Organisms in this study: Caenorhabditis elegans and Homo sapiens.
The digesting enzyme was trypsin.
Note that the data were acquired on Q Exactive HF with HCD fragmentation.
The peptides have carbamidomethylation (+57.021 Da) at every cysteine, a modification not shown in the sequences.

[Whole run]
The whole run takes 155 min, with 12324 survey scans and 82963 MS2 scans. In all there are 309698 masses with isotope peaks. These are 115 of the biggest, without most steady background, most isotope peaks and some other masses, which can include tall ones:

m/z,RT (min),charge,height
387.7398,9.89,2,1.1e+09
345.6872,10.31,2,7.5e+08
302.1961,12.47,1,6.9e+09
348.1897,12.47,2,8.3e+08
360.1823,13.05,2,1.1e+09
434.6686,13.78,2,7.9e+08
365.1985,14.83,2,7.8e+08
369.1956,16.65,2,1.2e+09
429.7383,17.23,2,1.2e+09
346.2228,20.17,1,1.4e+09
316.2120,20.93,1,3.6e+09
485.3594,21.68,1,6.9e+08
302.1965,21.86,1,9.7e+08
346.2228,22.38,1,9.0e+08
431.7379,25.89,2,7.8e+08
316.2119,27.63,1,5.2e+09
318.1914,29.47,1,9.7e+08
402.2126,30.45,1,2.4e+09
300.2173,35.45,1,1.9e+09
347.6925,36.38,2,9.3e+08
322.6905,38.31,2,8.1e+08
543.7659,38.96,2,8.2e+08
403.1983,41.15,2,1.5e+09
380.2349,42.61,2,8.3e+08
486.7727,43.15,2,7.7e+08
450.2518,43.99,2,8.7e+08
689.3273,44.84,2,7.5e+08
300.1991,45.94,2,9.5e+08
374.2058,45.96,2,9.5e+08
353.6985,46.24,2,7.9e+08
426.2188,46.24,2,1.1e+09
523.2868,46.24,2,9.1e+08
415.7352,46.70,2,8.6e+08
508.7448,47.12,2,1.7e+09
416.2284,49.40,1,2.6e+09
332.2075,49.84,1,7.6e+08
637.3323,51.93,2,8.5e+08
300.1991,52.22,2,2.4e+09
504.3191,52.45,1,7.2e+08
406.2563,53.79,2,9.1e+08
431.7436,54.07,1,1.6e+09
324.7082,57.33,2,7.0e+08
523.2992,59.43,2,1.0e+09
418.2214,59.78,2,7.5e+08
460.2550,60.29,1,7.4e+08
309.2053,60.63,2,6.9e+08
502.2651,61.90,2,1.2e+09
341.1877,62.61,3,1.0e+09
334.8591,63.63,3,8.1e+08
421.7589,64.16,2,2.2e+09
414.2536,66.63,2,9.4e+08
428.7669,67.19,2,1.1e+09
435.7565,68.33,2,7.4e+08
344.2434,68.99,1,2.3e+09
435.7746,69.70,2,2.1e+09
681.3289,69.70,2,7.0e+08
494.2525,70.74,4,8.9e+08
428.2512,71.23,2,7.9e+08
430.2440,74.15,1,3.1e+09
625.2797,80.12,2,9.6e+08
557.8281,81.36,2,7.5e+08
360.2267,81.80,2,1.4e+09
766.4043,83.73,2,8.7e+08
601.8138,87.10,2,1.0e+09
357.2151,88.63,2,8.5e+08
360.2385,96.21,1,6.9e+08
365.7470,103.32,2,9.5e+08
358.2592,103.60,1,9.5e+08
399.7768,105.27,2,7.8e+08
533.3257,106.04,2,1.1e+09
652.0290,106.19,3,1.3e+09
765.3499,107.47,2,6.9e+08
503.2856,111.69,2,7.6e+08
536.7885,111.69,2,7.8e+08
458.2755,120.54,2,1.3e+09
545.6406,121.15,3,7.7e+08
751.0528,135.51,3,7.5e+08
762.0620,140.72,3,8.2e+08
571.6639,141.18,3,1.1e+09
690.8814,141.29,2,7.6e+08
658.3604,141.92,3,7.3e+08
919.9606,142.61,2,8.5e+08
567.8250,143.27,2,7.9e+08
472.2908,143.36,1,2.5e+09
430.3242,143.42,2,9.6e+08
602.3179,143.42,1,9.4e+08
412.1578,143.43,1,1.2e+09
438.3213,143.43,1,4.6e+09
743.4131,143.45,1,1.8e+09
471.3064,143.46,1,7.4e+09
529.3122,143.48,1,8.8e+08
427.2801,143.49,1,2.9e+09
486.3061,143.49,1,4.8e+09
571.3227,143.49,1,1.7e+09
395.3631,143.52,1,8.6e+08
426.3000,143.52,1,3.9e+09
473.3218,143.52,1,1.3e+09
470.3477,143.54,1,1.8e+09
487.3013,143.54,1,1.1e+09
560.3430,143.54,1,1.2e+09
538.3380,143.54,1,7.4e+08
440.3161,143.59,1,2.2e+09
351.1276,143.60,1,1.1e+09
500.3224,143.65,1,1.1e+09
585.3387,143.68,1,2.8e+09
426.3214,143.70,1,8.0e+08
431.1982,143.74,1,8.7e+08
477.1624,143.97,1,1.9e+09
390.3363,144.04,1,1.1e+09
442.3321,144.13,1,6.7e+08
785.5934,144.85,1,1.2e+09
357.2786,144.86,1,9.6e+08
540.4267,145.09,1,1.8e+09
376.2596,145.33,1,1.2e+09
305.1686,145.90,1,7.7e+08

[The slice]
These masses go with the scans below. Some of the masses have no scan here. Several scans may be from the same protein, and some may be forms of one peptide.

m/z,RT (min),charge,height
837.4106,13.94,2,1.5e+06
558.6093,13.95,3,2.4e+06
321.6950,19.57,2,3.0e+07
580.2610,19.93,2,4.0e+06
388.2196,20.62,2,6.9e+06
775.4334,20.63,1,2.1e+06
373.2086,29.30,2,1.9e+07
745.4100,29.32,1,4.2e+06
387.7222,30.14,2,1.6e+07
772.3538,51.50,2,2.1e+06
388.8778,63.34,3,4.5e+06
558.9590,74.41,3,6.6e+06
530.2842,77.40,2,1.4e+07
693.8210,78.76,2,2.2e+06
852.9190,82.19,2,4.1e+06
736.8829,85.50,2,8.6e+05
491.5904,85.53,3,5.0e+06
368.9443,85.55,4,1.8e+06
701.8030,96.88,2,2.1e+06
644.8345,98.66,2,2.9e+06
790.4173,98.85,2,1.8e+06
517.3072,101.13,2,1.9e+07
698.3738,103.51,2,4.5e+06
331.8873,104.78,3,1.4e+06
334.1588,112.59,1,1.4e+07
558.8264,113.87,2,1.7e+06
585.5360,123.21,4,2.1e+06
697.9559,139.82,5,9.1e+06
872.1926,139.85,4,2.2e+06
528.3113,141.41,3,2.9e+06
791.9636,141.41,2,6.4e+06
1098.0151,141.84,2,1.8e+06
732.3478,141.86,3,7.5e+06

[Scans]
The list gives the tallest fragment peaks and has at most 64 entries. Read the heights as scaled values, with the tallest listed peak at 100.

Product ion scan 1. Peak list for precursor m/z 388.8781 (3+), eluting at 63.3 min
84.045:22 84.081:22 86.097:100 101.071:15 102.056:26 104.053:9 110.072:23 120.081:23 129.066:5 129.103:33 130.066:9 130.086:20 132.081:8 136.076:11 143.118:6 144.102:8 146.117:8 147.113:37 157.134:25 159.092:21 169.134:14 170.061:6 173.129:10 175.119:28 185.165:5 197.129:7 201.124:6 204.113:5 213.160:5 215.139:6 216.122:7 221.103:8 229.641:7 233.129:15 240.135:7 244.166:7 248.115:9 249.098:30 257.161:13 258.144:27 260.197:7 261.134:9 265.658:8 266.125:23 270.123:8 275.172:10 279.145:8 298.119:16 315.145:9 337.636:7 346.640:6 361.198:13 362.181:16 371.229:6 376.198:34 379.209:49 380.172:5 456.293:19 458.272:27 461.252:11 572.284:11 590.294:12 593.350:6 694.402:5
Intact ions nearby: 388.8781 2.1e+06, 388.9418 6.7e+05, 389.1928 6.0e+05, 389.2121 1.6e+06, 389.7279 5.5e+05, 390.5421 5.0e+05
Best match: QHLPVEWQK (99%)
What each peak is: y(1) +K (147.113), y(2) +Q (275.172), y(3) +W (461.252), y(4) +E (590.294), b(2) +QH (266.125), b(3) +L (379.209), y(1)-18 (129.103), y(1)-17 (130.086), y(2)-18 (257.161), y(2)-17 (258.144), y(4)-18 (572.284), b(2)-18 (248.115), b(2)-17 (249.098), b(3)-18 (361.198), b(3)-17 (362.181), a(1) (101.071), int. PV-28 (169.134), int. PV (197.129), int. WQ (315.145), imm. E-18 (84.045), imm. K-17 (84.081), imm. L/I (86.097), imm. E (102.056), imm. H (110.072), imm. W (159.092)

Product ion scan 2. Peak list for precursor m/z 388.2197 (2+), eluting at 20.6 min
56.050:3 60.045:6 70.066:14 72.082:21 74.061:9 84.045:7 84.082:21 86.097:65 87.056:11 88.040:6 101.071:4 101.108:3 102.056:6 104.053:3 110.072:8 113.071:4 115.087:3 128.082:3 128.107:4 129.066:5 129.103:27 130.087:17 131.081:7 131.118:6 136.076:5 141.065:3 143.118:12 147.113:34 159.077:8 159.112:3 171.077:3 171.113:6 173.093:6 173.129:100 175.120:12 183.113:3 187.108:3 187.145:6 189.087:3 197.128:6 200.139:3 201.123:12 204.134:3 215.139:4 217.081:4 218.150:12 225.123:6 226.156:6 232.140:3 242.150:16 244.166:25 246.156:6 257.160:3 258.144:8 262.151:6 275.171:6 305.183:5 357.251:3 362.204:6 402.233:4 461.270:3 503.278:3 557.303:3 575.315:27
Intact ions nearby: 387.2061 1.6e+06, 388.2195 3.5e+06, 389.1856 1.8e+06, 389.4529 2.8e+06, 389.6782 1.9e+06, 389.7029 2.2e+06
Best match: SIGGVGSAK (99%)
What each peak is: y(1) +K (147.113), y(2) +A (218.150), y(3) +S (305.183), y(4) +G (362.204), y(5) +V (461.270), y(7) +GG (575.315), b(2) +SI (201.123), b(3) +G (258.144), y(1)-18 (129.103), y(1)-17 (130.087), y(2)-18 (200.139), y(4)-17^2+ (173.093), y(7)-18 (557.303), b(2)-18 (183.113), a(1) (60.045), a(2) (173.129), int. SA-28 (131.081), int. SA-18 (141.065), int. IG-28 (143.118), int. SA (159.077), int. IG (171.113), imm. V (72.082), imm. K-17 (84.082), imm. L/I (86.097), imm. K (101.108)

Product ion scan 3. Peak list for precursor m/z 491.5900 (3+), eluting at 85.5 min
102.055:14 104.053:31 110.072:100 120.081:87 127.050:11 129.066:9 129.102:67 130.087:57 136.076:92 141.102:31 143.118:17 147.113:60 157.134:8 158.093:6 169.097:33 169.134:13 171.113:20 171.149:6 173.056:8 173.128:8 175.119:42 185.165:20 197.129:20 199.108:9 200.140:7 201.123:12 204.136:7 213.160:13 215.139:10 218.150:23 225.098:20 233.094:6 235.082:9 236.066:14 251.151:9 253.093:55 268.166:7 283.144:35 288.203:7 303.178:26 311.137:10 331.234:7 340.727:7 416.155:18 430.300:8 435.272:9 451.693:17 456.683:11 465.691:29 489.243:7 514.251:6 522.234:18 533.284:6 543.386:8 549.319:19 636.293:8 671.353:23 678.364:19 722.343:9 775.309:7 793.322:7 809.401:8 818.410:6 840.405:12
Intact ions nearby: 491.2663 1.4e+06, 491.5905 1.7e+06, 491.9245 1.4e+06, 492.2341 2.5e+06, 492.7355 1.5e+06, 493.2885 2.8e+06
Best match: DHYFETHLVIAK (99%)
What each peak is: y(1) +K (147.113), y(2) +A (218.150), y(3) +I (331.234), y(4) +V (430.300), y(5) +L (543.386), y(6)^2+ +H (340.727), b(2) +DH (253.093), b(2)^2+ (127.050), b(3) +Y (416.155), b(6) +FET (793.322), b(7)^2+ +H (465.691), b(8)^2+ +L (522.234), y(1)-18 (129.102), y(1)-17 (130.087), y(2)-18 (200.140), y(2)-17 (201.123), b(2)-18 (235.082), b(6)-18 (775.309), b(7)-18^2+ (456.683), a(2) (225.098), int. LV-28 (185.165), int. LV (213.160), int. HL (251.151), int. YF-28 (283.144), int. YF (311.137), imm. E (102.055), imm. H (110.072), imm. F (120.081), imm. Y (136.076)

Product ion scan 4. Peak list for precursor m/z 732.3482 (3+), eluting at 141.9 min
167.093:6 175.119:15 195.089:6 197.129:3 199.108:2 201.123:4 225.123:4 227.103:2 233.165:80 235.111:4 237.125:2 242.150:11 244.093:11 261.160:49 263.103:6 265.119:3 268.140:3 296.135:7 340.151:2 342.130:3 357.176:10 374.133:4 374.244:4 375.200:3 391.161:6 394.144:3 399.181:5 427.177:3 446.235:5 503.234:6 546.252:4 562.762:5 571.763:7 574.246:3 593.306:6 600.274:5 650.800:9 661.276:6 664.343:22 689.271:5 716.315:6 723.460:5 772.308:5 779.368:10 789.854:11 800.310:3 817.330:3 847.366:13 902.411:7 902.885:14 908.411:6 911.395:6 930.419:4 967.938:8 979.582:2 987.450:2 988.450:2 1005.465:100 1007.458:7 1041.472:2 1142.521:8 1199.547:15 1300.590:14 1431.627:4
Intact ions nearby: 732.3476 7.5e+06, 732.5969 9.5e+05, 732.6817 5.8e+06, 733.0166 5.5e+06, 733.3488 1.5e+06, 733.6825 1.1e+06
Best match: LFLQDFMTGHPEDAFAAER (99%)
What each peak is: y(1) +R (175.119), y(3) +AE (375.200), y(4) +A (446.235), y(5) +F (593.306), y(6) +A (664.343), y(7) +D (779.368), y(8) +E (908.411), y(9) +P (1005.465), y(9)^2+ (503.234), y(10) +H (1142.521), y(10)^2+ (571.763), y(11) +G (1199.547), y(11)^2+ (600.274), y(12) +T (1300.590), y(12)^2+ (650.800), y(13) +M (1431.627), y(13)^2+ (716.315), y(14)^2+ +F (789.854), y(15)^2+ +D (847.366), y(16)^2+ +Q (911.395), y(17)^2+ +L (967.938), y(18)^2+ +F (1041.472), b(2) +LF (261.160), b(3) +L (374.244), y(9)-18 (987.450), y(10)-18^2+ (562.762), y(16)-17^2+ (902.885), b(16)-17^2+ (902.411), a(2) (233.165), int. GH-28 (167.093), int. GH (195.089), int. PE-28 (199.108), int. PE (227.103), int. LQ (242.150), int. QD (244.093), int. DF (263.103), int. TGH (296.135), int. PED (342.130), int. LQD (357.176), int. QDF (391.161), int. DFM (394.144), int. MTGH (427.177), y(9)-18 isotope (988.450)

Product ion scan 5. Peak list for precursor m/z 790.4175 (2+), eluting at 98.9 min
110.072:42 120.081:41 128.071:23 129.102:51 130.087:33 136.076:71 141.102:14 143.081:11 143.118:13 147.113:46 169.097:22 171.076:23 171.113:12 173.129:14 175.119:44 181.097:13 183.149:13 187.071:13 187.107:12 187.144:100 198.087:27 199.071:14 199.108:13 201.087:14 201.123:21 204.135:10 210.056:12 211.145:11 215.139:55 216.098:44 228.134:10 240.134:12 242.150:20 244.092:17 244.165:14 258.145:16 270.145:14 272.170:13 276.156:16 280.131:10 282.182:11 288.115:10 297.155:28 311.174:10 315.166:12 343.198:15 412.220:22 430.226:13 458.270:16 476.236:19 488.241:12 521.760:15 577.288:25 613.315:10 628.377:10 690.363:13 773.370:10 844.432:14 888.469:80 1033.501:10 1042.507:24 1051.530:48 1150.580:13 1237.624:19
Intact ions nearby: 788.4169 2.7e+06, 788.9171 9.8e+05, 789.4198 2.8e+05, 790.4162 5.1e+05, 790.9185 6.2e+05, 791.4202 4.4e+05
Best match: TLQSVYPTLTAEEK (99%)
What each peak is: y(1) +K (147.113), y(2) +E (276.156), y(4) +AE (476.236), y(5) +T (577.288), y(6) +L (690.363), y(8) +PT (888.469), y(9) +Y (1051.530), y(11) +SV (1237.624), b(2) +TL (215.139), b(3) +Q (343.198), b(4) +S (430.226), y(1)-18 (129.102), y(1)-17 (130.087), y(2)-18 (258.145), b(4)-18 (412.220), a(2) (187.144), int. SV-18 (169.097), int. PT-28 (171.113), int. PT-18 (181.097), int. SV (187.107), int. QS-18 (198.087), int. PT (199.108), int. AE (201.087), int. QS (216.098), int. LQ (242.150), int. QSV-18 (297.155), int. QSV (315.166), imm. Y (136.076)

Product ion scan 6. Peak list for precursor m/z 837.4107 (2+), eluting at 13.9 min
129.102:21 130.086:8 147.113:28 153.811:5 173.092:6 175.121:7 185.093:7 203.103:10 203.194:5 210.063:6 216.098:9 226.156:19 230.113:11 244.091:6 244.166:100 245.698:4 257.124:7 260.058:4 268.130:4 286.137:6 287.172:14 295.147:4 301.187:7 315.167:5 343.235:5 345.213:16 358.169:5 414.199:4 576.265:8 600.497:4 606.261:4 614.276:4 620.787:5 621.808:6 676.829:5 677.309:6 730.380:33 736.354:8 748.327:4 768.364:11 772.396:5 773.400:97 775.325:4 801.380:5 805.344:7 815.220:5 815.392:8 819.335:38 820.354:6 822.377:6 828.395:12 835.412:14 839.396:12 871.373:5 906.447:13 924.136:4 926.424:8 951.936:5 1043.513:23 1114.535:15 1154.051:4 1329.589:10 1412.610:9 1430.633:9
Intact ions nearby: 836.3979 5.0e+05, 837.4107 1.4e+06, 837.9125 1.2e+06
Best match: TTTQQAHASSSSAATPK (99%)
What each peak is: y(1) +K (147.113), y(2) +P (244.166), y(3) +T (345.213), y(9) (835.412), y(10) +A (906.447), y(11) +H (1043.513), y(12) +A (1114.535), y(13)^2+ +Q (621.808), y(15)^2+ +TQ (736.354), b(2) +TT (203.103), b(7) (768.364), b(8) +A (839.396), b(9) +S (926.424), b(14) (1329.589), b(15) +T (1430.633), y(1)-18 (129.102), y(1)-17 (130.086), y(2)-18 (226.156), y(8)-18 (730.380), y(14)-18^2+ (676.829), b(2)-18 (185.093), b(3)-18 (286.137), b(4)-18 (414.199), b(6)-17 (614.276), b(8)-17 (822.377), b(13)-18^2+ (620.787), p-18^2+ (828.395), int. AT (173.092), int. TQ (230.113), int. QQ (257.124), int. TQQ (358.169)

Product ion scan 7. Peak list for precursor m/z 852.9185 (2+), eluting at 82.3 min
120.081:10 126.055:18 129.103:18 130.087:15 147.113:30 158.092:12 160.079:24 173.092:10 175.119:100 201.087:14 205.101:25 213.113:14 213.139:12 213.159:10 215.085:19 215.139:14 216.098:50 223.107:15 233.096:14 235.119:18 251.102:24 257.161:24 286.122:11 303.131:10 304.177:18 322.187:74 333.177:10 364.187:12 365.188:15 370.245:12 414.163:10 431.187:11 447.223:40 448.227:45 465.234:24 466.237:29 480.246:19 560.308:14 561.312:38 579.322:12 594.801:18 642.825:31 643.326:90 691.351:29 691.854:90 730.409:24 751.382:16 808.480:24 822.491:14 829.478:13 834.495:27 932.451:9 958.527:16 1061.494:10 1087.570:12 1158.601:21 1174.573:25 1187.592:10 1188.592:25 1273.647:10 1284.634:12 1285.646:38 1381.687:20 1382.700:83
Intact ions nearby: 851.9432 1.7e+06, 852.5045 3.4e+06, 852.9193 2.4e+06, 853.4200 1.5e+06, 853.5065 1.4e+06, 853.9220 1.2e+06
Best match: TNSQVLESDHIFGEK isolated at M+1 (90%)
What each peak is: y(1) +K (147.113), y(3) +GE (333.177), y(4) +F (480.246), y(8) (932.451), y(9) +E (1061.494), y(10) +L (1174.573), y(11) +V (1273.647), b(2) +TN (216.098), b(3) +S (303.131), b(4) +Q (431.187), y(1)-18 (129.103), y(1)-17 (130.087), b(4)-17 (414.163), imm. F (120.081)

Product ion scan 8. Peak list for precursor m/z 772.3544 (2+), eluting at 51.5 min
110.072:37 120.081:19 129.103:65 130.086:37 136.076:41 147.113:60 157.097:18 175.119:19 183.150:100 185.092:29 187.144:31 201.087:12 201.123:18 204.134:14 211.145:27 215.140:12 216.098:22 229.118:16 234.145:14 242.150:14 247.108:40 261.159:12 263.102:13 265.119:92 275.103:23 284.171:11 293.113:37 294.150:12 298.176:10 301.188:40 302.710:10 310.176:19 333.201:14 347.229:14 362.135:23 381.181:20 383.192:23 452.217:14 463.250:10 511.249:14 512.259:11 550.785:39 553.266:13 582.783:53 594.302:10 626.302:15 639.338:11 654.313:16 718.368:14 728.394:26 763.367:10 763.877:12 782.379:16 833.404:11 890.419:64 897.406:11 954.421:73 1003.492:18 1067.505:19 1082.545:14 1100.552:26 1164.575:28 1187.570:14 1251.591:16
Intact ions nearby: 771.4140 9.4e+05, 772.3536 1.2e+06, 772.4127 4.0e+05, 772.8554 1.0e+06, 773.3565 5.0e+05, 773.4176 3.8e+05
Best match: EYSPIGDQTTASM[Oxidation]K (99%)
What each peak is: y(1) +K (147.113), y(2) +M[Oxidation] (294.150), y(3) +S (381.181), y(4) +A (452.217), y(5) +T (553.266), y(6) +T (654.313), y(7) +Q (782.379), y(8) +D (897.406), y(9) +G (954.421), y(10) +I (1067.505), y(11)^2+ +P (582.783), y(12) +S (1251.591), y(12)^2+ (626.302), b(2) +EY (293.113), y(1)-18 (129.103), y(1)-17 (130.086), y(8)-64 (833.404), y(9)-64 (890.419), y(11)-64^2+ (550.785), y(12)-64^2+ (594.302), b(2)-18 (275.103), b(3)-18 (362.135), a(2) (265.119), int. SPI (298.176), int. PIGD (383.192), int. PIGDQ (511.249), imm. Y (136.076)

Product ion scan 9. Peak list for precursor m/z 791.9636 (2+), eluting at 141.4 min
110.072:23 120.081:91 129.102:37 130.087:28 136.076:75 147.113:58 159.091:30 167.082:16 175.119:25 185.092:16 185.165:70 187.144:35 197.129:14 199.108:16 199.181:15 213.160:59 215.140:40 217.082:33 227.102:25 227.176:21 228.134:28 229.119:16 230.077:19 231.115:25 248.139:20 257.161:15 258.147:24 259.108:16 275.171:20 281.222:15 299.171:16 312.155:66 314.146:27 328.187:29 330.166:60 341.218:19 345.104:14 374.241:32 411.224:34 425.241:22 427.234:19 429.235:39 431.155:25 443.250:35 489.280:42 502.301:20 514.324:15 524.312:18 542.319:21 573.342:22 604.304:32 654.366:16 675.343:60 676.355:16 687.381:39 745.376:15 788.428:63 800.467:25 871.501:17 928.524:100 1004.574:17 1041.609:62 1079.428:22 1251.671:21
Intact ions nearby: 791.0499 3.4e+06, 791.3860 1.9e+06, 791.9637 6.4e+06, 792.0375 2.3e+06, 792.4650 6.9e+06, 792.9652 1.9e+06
Best match: VLDTLLGAINAQVQK (99%)
What each peak is: y(1) +K (147.113), y(2) +Q (275.171), y(3) +V (374.241), y(4) +Q (502.301), y(5) +A (573.342), y(6) +N (687.381), y(7) +I (800.467), y(8) +A (871.501), y(9) +G (928.524), y(10) +L (1041.609), b(2) +VL (213.160), b(3) +D (328.187), b(4) +T (429.235), b(5) +L (542.319), y(1)-18 (129.102), y(1)-17 (130.087), y(2)-18 (257.161), y(2)-17 (258.147), b(4)-18 (411.224), b(5)-18 (524.312), a(2) (185.165), a(5) (514.324), int. AIN (299.171), int. LDT-18 (312.155), int. NAQ (314.146), int. LDT (330.166), int. INAQ (427.234), int. LDTL (443.250)

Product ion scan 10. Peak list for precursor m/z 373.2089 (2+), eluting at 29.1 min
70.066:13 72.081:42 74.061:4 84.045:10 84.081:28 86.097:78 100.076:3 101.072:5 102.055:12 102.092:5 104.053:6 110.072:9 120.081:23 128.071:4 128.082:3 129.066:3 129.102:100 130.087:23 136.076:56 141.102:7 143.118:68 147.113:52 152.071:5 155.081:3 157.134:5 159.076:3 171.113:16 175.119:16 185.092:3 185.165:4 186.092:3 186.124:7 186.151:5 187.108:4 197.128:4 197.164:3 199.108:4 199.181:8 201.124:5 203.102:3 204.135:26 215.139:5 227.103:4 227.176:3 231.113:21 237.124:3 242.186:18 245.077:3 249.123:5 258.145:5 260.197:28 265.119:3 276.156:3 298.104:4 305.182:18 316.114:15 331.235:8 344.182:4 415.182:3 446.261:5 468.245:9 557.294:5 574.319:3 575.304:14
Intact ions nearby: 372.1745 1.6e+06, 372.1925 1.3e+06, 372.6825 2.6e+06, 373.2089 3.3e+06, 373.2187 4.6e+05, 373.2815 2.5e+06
Best match: AVEDAIK (95%)
What each peak is: y(1) +K (147.113), y(2) +I (260.197), y(3) +A (331.235), y(4) +D (446.261), y(5) +E (575.304), b(2) +AV (171.113), b(4) +ED (415.182), y(1)-18 (129.102), y(1)-17 (130.087), y(2)-18 (242.186), y(5)-18 (557.294), a(2) (143.118), int. EDA-18 (298.104), int. EDA (316.114), imm. V (72.081), imm. E-18 (84.045), imm. K-17 (84.081), imm. L/I (86.097), imm. E (102.055)

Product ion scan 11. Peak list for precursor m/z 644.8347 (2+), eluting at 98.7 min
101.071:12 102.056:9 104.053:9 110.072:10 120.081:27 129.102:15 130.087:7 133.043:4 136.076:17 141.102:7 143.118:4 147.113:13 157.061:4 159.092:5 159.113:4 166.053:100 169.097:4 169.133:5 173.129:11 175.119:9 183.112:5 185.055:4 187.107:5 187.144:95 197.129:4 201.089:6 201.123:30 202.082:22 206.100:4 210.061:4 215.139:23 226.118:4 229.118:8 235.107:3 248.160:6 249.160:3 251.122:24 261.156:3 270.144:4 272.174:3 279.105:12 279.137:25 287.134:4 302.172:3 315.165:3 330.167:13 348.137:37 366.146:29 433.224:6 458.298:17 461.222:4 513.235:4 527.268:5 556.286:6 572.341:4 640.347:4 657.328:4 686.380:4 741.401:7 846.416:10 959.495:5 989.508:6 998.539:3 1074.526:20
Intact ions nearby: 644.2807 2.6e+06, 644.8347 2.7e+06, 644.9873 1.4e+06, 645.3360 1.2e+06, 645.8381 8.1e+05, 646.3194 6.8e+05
Best match: TIDLCNNPLTK (99%)
What each peak is: y(1) +K (147.113), y(2) +T (248.160), y(4) +PL (458.298), y(5) +N (572.341), y(6) +N (686.380), y(7) +C (846.416), y(8) +L (959.495), y(9) +D (1074.526), b(2) +TI (215.139), b(3) +D (330.167), y(1)-18 (129.102), y(1)-17 (130.087), b(2)-18 (197.129), a(2) (187.144), a(3) (302.172), imm. C(cam) (133.043)

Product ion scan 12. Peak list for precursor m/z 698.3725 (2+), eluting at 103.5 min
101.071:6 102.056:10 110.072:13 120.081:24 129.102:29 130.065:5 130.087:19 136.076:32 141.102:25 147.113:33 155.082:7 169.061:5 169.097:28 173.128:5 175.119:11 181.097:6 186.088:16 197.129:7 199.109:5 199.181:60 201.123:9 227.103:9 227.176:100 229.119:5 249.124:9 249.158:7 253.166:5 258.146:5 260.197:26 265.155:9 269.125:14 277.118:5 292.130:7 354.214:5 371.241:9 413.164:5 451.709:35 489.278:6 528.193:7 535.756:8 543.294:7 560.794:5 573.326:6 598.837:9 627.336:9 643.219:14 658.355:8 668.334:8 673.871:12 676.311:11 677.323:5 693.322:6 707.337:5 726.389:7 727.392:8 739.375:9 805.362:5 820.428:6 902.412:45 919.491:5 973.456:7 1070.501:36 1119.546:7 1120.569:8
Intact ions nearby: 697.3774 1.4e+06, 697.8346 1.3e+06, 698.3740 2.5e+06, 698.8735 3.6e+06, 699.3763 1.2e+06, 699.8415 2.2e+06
Best match: LLVPAPEGEDDLK (99%)
What each peak is: y(1) +K (147.113), y(2) +L (260.197), y(6) (676.311), y(7) +E (805.362), y(8) +P (902.412), y(8)^2+ (451.709), y(9) +A (973.456), y(10) +P (1070.501), y(10)^2+ (535.756), b(2) +LL (227.176), y(1)-18 (129.102), y(1)-17 (130.087), a(2) (199.181), int. PA-28 (141.102), int. PA (169.097), int. VP (197.129), int. PE-28 (199.109), int. DL-28 (201.123), int. PE (227.103), int. DL (229.119), int. PEGE (413.164), int. PEGED (528.193), int. PEGEDD (643.219), imm. E (102.056)

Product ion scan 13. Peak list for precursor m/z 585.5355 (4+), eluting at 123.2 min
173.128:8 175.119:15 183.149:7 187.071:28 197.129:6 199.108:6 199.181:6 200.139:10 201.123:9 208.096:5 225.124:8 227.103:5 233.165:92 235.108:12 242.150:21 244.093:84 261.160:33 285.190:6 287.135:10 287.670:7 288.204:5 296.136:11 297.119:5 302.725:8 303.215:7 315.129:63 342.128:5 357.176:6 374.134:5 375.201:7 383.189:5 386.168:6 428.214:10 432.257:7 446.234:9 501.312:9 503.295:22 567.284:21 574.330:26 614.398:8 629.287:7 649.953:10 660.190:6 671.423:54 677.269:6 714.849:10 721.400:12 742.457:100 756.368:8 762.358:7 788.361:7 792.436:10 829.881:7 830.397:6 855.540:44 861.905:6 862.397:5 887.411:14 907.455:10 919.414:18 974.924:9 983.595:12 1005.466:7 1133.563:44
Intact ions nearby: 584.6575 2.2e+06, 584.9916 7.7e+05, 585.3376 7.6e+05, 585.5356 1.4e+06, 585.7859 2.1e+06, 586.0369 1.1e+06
Relative to scan 4, the neutral mass is about 144.09 Da heavier. Recurring here: scan 4's b(2). Shifted by that mass, divided by the ion's charge: that scan's y(13)^2+ to 788.361 (y(14)^2+ here), y(14)^2+ to 861.905 (y(15)^2+ here), y(15)^2+ to 919.414 (y(16)^2+ here).
Best match: LFLQDFM[Oxidation]TGHPEDAFAAERK (99%)
What each peak is: y(2) +RK (303.215), y(3) +E (432.257), y(4) +A (503.295), y(5) +A (574.330), y(5)^2+ (287.670), y(6) +F (721.400), y(7) +A (792.436), y(8) +D (907.455), y(10) +PE (1133.563), y(10)^2+ (567.284), y(13)^2+ +TGH (714.849), y(14)^2+ +M[Oxidation] (788.361), y(15)^2+ +F (861.905), y(16)^2+ +D (919.414), b(2) +LF (261.160), y(14)-64^2+ (756.368), y(16)-64^2+ (887.411), y(17)-17^2+ (974.924), a(2) (233.165), int. TGH (296.136), int. PED (342.128), int. LQD (357.176)

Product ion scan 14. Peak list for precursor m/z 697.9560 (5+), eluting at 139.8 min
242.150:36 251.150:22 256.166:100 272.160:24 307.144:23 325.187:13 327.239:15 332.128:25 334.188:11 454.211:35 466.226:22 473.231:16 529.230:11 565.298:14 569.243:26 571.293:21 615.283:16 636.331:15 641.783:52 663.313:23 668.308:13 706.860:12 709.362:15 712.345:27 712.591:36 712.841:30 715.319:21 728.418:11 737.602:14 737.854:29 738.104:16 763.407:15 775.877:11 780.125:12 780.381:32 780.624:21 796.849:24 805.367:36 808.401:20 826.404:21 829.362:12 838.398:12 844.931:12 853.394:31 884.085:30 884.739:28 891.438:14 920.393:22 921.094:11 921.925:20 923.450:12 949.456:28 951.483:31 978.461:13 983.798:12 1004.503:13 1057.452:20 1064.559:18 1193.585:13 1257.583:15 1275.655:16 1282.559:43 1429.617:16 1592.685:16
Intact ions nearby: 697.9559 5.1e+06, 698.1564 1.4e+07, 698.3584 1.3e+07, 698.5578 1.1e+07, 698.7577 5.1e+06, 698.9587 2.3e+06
Best match: ALALGLTPVHNSQVELHLYFPQHDHVDFCK (99%)
What each peak is: y(2) +CK (307.144), y(3) +F (454.211), y(4) +D (569.243), y(5) +V (668.308), y(6) +H (805.367), y(7) +D (920.393), y(8) +H (1057.452), y(8)^2+ (529.230), y(10) +PQ (1282.559), y(10)^2+ (641.783), y(11) +F (1429.617), y(11)^2+ (715.319), y(12) +Y (1592.685), y(12)^2+ (796.849), y(13)^2+ +L (853.394), y(14)^2+ +H (921.925), y(15)^2+ +L (978.461), y(20)^3+ (838.398), y(21)^3+ +H (884.085), y(23)^3+ +PV (949.456), b(3) +ALA (256.166), int. ALG (242.150), int. LH (251.150), int. GLT (272.160), int. PVH (334.188)

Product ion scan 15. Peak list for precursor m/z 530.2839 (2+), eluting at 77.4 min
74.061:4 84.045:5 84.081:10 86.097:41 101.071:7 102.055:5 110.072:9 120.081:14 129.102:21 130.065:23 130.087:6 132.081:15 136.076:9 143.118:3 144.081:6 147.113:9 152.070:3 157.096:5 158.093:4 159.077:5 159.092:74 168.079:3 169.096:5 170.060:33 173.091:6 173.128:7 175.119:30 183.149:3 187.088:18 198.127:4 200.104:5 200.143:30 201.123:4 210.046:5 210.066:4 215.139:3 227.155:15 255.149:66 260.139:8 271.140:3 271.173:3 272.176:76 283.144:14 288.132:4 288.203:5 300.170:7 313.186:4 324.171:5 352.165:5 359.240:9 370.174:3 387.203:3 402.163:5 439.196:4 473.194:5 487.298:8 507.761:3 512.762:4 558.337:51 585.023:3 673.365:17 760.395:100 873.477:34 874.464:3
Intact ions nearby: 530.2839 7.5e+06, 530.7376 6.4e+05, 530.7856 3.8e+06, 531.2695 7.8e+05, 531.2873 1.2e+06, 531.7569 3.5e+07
Best match: WLSDAQAIR (99%)
What each peak is: y(1) +R (175.119), y(2) +I (288.203), y(3) +A (359.240), y(4) +Q (487.298), y(5) +A (558.337), y(6) +D (673.365), y(7) +S (760.395), y(8) +L (873.477), b(2) +WL (300.170), b(3) +S (387.203), y(1)-17 (158.093), y(2)-17 (271.173), a(2) (272.176), int. LS-28 (173.128), int. AQ (200.104), int. LS (201.123), int. AQA (271.140), int. QAI (313.186), int. SDAQ (402.163), imm. Q-17 (84.045), imm. L/I (86.097), imm. Q (101.071), imm. W (159.092)

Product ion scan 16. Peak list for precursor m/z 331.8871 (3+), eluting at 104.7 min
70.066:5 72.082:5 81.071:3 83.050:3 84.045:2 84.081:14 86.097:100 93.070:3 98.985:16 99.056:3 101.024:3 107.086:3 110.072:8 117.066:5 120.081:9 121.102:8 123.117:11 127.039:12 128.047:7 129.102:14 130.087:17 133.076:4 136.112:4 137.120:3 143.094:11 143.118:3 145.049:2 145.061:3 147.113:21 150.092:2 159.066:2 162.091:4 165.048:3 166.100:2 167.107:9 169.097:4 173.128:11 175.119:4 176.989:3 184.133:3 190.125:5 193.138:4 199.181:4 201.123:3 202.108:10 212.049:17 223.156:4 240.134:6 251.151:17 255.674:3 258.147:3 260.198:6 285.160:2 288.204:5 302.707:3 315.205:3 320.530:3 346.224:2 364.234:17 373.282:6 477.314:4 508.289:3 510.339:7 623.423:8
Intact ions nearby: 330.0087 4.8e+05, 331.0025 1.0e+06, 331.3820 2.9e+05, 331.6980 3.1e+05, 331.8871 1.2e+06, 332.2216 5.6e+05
Best match: LGSILHLIK (99%)
What each peak is: y(1) +K (147.113), y(2) +I (260.198), y(3) +L (373.282), y(4) +H (510.339), y(4)^2+ (255.674), y(5) +L (623.423), b(3) +LGS (258.147), y(1)-18 (129.102), y(1)-17 (130.087), b(3)-18 (240.134), a(2) (143.118), int. ILH (364.234), imm. K-17 (84.081), imm. L/I (86.097), imm. H (110.072)

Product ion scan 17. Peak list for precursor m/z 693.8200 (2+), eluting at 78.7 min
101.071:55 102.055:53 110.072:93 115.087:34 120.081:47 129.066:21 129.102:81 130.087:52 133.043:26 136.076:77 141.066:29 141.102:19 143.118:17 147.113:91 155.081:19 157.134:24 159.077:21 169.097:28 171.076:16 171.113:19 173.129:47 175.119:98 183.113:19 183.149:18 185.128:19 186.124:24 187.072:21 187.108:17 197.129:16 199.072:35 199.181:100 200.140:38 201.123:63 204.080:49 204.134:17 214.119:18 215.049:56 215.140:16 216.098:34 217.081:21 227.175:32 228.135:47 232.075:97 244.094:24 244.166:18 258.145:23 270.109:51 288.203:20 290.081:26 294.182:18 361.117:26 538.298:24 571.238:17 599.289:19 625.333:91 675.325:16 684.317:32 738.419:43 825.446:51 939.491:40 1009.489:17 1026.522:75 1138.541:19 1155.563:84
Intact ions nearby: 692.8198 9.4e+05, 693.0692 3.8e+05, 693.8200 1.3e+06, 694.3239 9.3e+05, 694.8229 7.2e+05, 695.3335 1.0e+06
Best match: ACESNSISSYIR (99%)
What each peak is: y(1) +R (175.119), y(2) +I (288.203), y(4) +SY (538.298), y(5) +S (625.333), y(6) +I (738.419), y(7) +S (825.446), y(8) +N (939.491), y(9) +S (1026.522), y(10) +E (1155.563), b(2) +AC (232.075), b(3) +E (361.117), y(9)-17 (1009.489), y(10)-17 (1138.541), a(2) (204.080), imm. E (102.055), imm. C(cam) (133.043), imm. Y (136.076)

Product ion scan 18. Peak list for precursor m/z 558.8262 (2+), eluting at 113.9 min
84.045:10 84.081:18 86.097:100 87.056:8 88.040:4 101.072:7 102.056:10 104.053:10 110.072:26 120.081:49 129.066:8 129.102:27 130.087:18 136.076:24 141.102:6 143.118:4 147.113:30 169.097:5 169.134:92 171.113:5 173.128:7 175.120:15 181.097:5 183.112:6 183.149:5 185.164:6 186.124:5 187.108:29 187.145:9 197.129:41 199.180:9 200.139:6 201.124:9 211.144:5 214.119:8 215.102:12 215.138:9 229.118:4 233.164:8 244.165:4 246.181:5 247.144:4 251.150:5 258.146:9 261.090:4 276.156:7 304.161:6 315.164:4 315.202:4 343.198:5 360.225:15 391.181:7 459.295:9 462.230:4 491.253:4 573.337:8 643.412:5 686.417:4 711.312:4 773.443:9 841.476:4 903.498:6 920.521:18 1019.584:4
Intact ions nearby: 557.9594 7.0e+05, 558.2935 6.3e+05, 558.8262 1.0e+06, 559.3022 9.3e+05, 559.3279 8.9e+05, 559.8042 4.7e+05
Best match: PVFSINVNVK (99%)
What each peak is: y(1) +K (147.113), y(2) +V (246.181), y(3) +N (360.225), y(4) +V (459.295), y(5) +N (573.337), y(6) +I (686.417), y(7) +S (773.443), y(8) +F (920.521), y(9) +V (1019.584), b(2) +PV (197.129), y(1)-18 (129.102), y(1)-17 (130.087), y(3)-17 (343.198), y(8)-17 (903.498), a(2) (169.134), int. SI-28 (173.128), int. SI-18 (183.112), int. NV-28 (186.124), int. SI (201.124), int. NV (214.119), int. VF (247.144), int. SIN (315.164), imm. K-17 (84.081), imm. L/I (86.097), imm. N (87.056), imm. F (120.081)

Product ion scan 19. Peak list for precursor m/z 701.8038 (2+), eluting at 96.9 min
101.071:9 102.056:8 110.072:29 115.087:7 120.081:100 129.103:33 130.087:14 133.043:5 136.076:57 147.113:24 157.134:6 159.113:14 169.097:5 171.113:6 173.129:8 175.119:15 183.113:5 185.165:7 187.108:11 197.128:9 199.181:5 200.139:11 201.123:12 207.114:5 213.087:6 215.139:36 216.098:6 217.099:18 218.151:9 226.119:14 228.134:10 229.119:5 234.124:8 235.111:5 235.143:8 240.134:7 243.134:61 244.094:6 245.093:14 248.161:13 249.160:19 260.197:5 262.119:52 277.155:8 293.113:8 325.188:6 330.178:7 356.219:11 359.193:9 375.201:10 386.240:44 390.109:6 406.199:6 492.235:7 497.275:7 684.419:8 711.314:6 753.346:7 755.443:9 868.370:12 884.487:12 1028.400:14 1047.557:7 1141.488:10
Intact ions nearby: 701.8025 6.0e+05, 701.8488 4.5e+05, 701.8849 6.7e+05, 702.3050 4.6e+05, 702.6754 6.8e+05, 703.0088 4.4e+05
Best match: FNLCDNFDETK (99%)
What each peak is: y(1) +K (147.113), y(2) +T (248.161), y(4) +DE (492.235), y(6) +NF (753.346), y(7) +D (868.370), y(8) +C (1028.400), y(9) +L (1141.488), b(2) +FN (262.119), b(3) +L (375.201), y(1)-18 (129.103), y(1)-17 (130.087), y(3)-18 (359.193), b(2)-17 (245.093), a(2) (234.124), int. CDN (390.109), imm. E (102.056), imm. F (120.081), imm. C(cam) (133.043)

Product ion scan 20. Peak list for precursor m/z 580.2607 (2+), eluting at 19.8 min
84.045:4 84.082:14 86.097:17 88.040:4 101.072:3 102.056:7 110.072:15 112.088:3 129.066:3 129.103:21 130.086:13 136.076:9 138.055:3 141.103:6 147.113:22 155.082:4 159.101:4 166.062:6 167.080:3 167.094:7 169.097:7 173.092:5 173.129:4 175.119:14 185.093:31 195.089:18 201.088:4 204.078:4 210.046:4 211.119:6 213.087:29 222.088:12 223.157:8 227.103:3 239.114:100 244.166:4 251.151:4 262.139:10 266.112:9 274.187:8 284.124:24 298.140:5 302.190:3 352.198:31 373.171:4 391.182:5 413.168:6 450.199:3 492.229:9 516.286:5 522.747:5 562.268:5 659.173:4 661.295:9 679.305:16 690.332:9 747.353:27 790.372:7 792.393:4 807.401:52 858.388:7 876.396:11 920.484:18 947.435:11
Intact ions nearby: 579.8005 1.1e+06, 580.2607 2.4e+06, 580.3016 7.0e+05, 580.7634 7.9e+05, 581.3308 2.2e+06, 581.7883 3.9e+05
Best match: DPAEGPTTEDK (99%)
What each peak is: y(1) +K (147.113), y(2) +D (262.139), y(3) +E (391.182), y(4) +T (492.229), y(6) +PT (690.332), y(7) +G (747.353), y(8) +E (876.396), y(9) +A (947.435), y(10)^2+ +P (522.747), b(2) +DP (213.087), b(3) +A (284.124), b(4) +E (413.168), y(1)-18 (129.103), y(1)-17 (130.086), y(3)-18 (373.171), y(8)-18 (858.388), b(3)-18 (266.112), a(1) (88.040), a(2) (185.093), int. PAE (298.140), imm. E-18 (84.045), imm. K-17 (84.082), imm. E (102.056)

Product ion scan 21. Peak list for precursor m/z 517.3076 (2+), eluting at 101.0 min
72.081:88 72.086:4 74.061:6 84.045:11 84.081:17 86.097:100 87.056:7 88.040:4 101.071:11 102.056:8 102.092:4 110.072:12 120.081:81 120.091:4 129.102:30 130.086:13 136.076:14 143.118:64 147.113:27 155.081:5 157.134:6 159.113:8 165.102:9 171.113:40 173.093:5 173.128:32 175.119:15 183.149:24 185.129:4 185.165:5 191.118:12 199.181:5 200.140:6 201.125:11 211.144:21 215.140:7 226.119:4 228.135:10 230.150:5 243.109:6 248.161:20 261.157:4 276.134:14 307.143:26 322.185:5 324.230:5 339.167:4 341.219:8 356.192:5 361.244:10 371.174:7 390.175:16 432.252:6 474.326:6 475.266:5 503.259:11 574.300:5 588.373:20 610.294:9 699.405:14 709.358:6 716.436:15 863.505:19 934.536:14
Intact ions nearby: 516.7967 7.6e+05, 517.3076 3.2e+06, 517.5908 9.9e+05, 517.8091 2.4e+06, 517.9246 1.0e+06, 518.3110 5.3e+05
Best match: VAFQNLITK (99%)
What each peak is: y(1) +K (147.113), y(2) +T (248.161), y(3) +I (361.244), y(4) +L (474.326), y(5) +N (588.373), y(6) +Q (716.436), y(7) +F (863.505), y(7)^2+ (432.252), y(8) +A (934.536), b(2) +VA (171.113), y(1)-18 (129.102), y(1)-17 (130.086), y(2)-18 (230.150), y(6)-17 (699.405), a(2) (143.118), int. NL-28 (200.140), int. IT (215.140), int. NL (228.135), int. QN (243.109), int. FQ (276.134), int. NLI (341.219), int. QNL (356.192), int. FQN (390.175), int. FQNL (503.259), imm. V (72.081), imm. T (74.061), imm. Q-17 (84.045), imm. K-17 (84.081), imm. L/I (86.097), imm. N (87.056), imm. Q (101.071), imm. F (120.081)

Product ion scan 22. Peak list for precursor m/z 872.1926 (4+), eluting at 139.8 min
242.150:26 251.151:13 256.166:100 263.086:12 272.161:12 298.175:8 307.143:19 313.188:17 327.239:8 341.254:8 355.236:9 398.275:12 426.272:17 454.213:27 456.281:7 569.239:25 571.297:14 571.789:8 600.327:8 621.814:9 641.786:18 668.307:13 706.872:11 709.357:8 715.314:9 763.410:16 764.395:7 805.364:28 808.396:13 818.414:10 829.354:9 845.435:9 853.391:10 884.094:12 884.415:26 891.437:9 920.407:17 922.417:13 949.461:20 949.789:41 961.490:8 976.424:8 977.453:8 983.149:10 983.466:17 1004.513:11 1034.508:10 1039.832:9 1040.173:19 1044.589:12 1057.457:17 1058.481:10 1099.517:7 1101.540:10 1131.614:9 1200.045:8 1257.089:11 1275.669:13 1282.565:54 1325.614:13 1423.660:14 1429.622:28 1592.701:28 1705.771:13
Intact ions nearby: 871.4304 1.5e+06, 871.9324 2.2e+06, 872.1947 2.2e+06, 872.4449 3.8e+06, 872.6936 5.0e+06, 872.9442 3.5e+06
The same neutral mass as scan 14, at another charge and at about the same time. Recurring here: that scan's y(10), y(10)^2+, y(11), y(11)^2+, y(12), y(13)^2+, y(21)^3+ and y(23)^3+.
Best match: ALALGLTPVHNSQVELHLYFPQHDHVDFCK (99%)
What each peak is: y(2) +CK (307.143), y(3) +F (454.213), y(4) +D (569.239), y(5) +V (668.307), y(6) +H (805.364), y(7) +D (920.407), y(8) +H (1057.457), y(10) +PQ (1282.565), y(10)^2+ (641.786), y(11) +F (1429.622), y(11)^2+ (715.314), y(12) +Y (1592.701), y(13) +L (1705.771), y(13)^2+ (853.391), y(19)^2+ (1200.045), y(20)^2+ +N (1257.089), y(21)^2+ +H (1325.614), y(21)^3+ (884.094), y(23)^2+ +PV (1423.660), y(23)^3+ (949.461), y(24)^3+ +T (983.149), y(26)^3+ +GL (1039.832), b(3) +ALA (256.166), b(5) +LG (426.272), a(5) (398.275), int. ALG (242.150), int. LH (251.151), int. GLT (272.161), int. TPV (298.175), int. LALG (355.236), y(23)^3+ isotope (949.789), y(26)^3+ isotope (1040.173)

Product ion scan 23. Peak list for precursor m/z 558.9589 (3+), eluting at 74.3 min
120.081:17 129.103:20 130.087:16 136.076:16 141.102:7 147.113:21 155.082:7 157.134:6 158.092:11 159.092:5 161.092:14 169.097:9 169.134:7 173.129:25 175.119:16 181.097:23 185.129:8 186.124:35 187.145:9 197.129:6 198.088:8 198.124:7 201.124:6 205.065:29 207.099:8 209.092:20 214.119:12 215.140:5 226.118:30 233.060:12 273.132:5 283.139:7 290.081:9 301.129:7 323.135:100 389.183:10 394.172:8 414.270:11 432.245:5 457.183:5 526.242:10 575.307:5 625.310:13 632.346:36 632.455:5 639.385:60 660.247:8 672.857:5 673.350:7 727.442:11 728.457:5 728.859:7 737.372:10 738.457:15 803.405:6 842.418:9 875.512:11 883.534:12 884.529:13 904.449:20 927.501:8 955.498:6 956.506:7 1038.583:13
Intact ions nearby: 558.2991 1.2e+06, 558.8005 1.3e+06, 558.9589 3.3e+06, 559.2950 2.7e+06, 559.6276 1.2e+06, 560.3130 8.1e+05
Best match: EPNAPQYHVPQGPIK (99%)
What each peak is: y(1) +K (147.113), y(4) +GPI (414.270), y(6) +PQ (639.385), y(7) +V (738.457), y(8) +H (875.512), y(9) +Y (1038.583), y(11)^2+ +PQ (632.346), y(1)-18 (129.103), y(1)-17 (130.087), y(10)-17^2+ (575.307), b(2)-18 (209.092), b(3)-18 (323.135), b(4)-18 (394.172), int. PNA (283.139), int. PQY (389.183), int. PQYH (526.242), int. PQYHV (625.310), imm. Y (136.076)

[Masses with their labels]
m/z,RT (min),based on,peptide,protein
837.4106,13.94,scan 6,TTTQQAHASSSSAATPK,unc-115
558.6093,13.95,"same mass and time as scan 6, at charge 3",TTTQQAHASSSSAATPK,unc-115
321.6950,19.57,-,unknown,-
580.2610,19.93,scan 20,DPAEGPTTEDK,Serine protease K12H4.7 (Q19589)
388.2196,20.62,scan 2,SIGGVGSAK,mif-1
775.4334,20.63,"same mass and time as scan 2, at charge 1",SIGGVGSAK,mif-1
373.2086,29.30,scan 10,AVEDAIK,oatr-1
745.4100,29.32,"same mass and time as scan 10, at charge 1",AVEDAIK,oatr-1
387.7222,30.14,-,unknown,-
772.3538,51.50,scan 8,EYSPIGDQTTASM[Oxidation]K,Serine protease K12H4.7 (Q19589)
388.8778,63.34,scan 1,QHLPVEWQK,xrn-2
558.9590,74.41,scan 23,EPNAPQYHVPQGPIK,unc-115
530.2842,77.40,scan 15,WLSDAQAIR,Serine protease K12H4.7 (Q19589)
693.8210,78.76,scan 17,ACESNSISSYIR,uggt-1
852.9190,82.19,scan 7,TNSQVLESDHIFGEK isolated at M+1,uggt-1
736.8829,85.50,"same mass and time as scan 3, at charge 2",DHYFETHLVIAK,mep-1
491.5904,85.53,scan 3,DHYFETHLVIAK,mep-1
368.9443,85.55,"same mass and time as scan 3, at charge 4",DHYFETHLVIAK,mep-1
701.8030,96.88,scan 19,FNLCDNFDETK,Serine protease K12H4.7 (Q19589)
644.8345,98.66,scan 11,TIDLCNNPLTK,uggt-1
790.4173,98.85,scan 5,TLQSVYPTLTAEEK,xrn-2
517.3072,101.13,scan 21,VAFQNLITK,Serine protease K12H4.7 (Q19589)
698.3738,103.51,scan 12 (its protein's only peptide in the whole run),LLVPAPEGEDDLK,asd-2 (rests on one peptide)
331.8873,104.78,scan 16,LGSILHLIK,uggt-1
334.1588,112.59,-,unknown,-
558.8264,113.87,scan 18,PVFSINVNVK,mif-1
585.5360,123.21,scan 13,LFLQDFM[Oxidation]TGHPEDAFAAERK,C07D8.6
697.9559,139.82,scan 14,ALALGLTPVHNSQVELHLYFPQHDHVDFCK,C07D8.6
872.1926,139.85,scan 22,ALALGLTPVHNSQVELHLYFPQHDHVDFCK,C07D8.6
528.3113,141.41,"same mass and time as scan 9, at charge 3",VLDTLLGAINAQVQK,mep-1
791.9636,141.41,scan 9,VLDTLLGAINAQVQK,mep-1
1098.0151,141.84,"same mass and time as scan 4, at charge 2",LFLQDFMTGHPEDAFAAER,C07D8.6
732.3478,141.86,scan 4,LFLQDFMTGHPEDAFAAER,C07D8.6

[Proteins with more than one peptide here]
- Scans 1 and 5: 2 peptides of 5'-3' exoribonuclease 2 homolog (xrn-2, Q9U299). These scans cover residues 634-642 and 687-700 of its 975 residues.
- Scans 2 and 18: 2 peptides of L-dopachrome isomerase (mif-1, Q9U228). These scans cover residues 2-11 and 65-73 of its 117 residues.
- Scans 3 and 9: 2 peptides of MOG interacting and ectopic P-granules protein 1 (mep-1, Q21502). These scans cover residues 270-284 and 467-478 of its 870 residues.
- Scans 4, 13, 14 and 22: 3 peptides of NADP-dependent oxidoreductase domain-containing protein (C07D8.6, P91020). These scans cover residues 163-192 and 298-317 of its 317 residues.
- Scans 6 and 23: 2 peptides of Putative actin-binding protein UNC-115 (unc-115, O77133). These scans cover residues 82-98 and 297-311 of its 639 residues.
- Scans 7, 11, 16 and 17: 4 peptides of UDP-Glucose Glycoprotein glucosylTransferase (uggt-1, Q9GPA0). These scans cover residues 150-164, 758-769, 961-969 and 1435-1445 of its 1493 residues.
- Scans 8, 15, 19, 20 and 21: 5 peptides of Serine protease K12H4.7 (CELE_F19C7.2, Q19589). These scans cover residues 36-46, 136-149, 242-250, 265-275 and 510-518 of its 540 residues.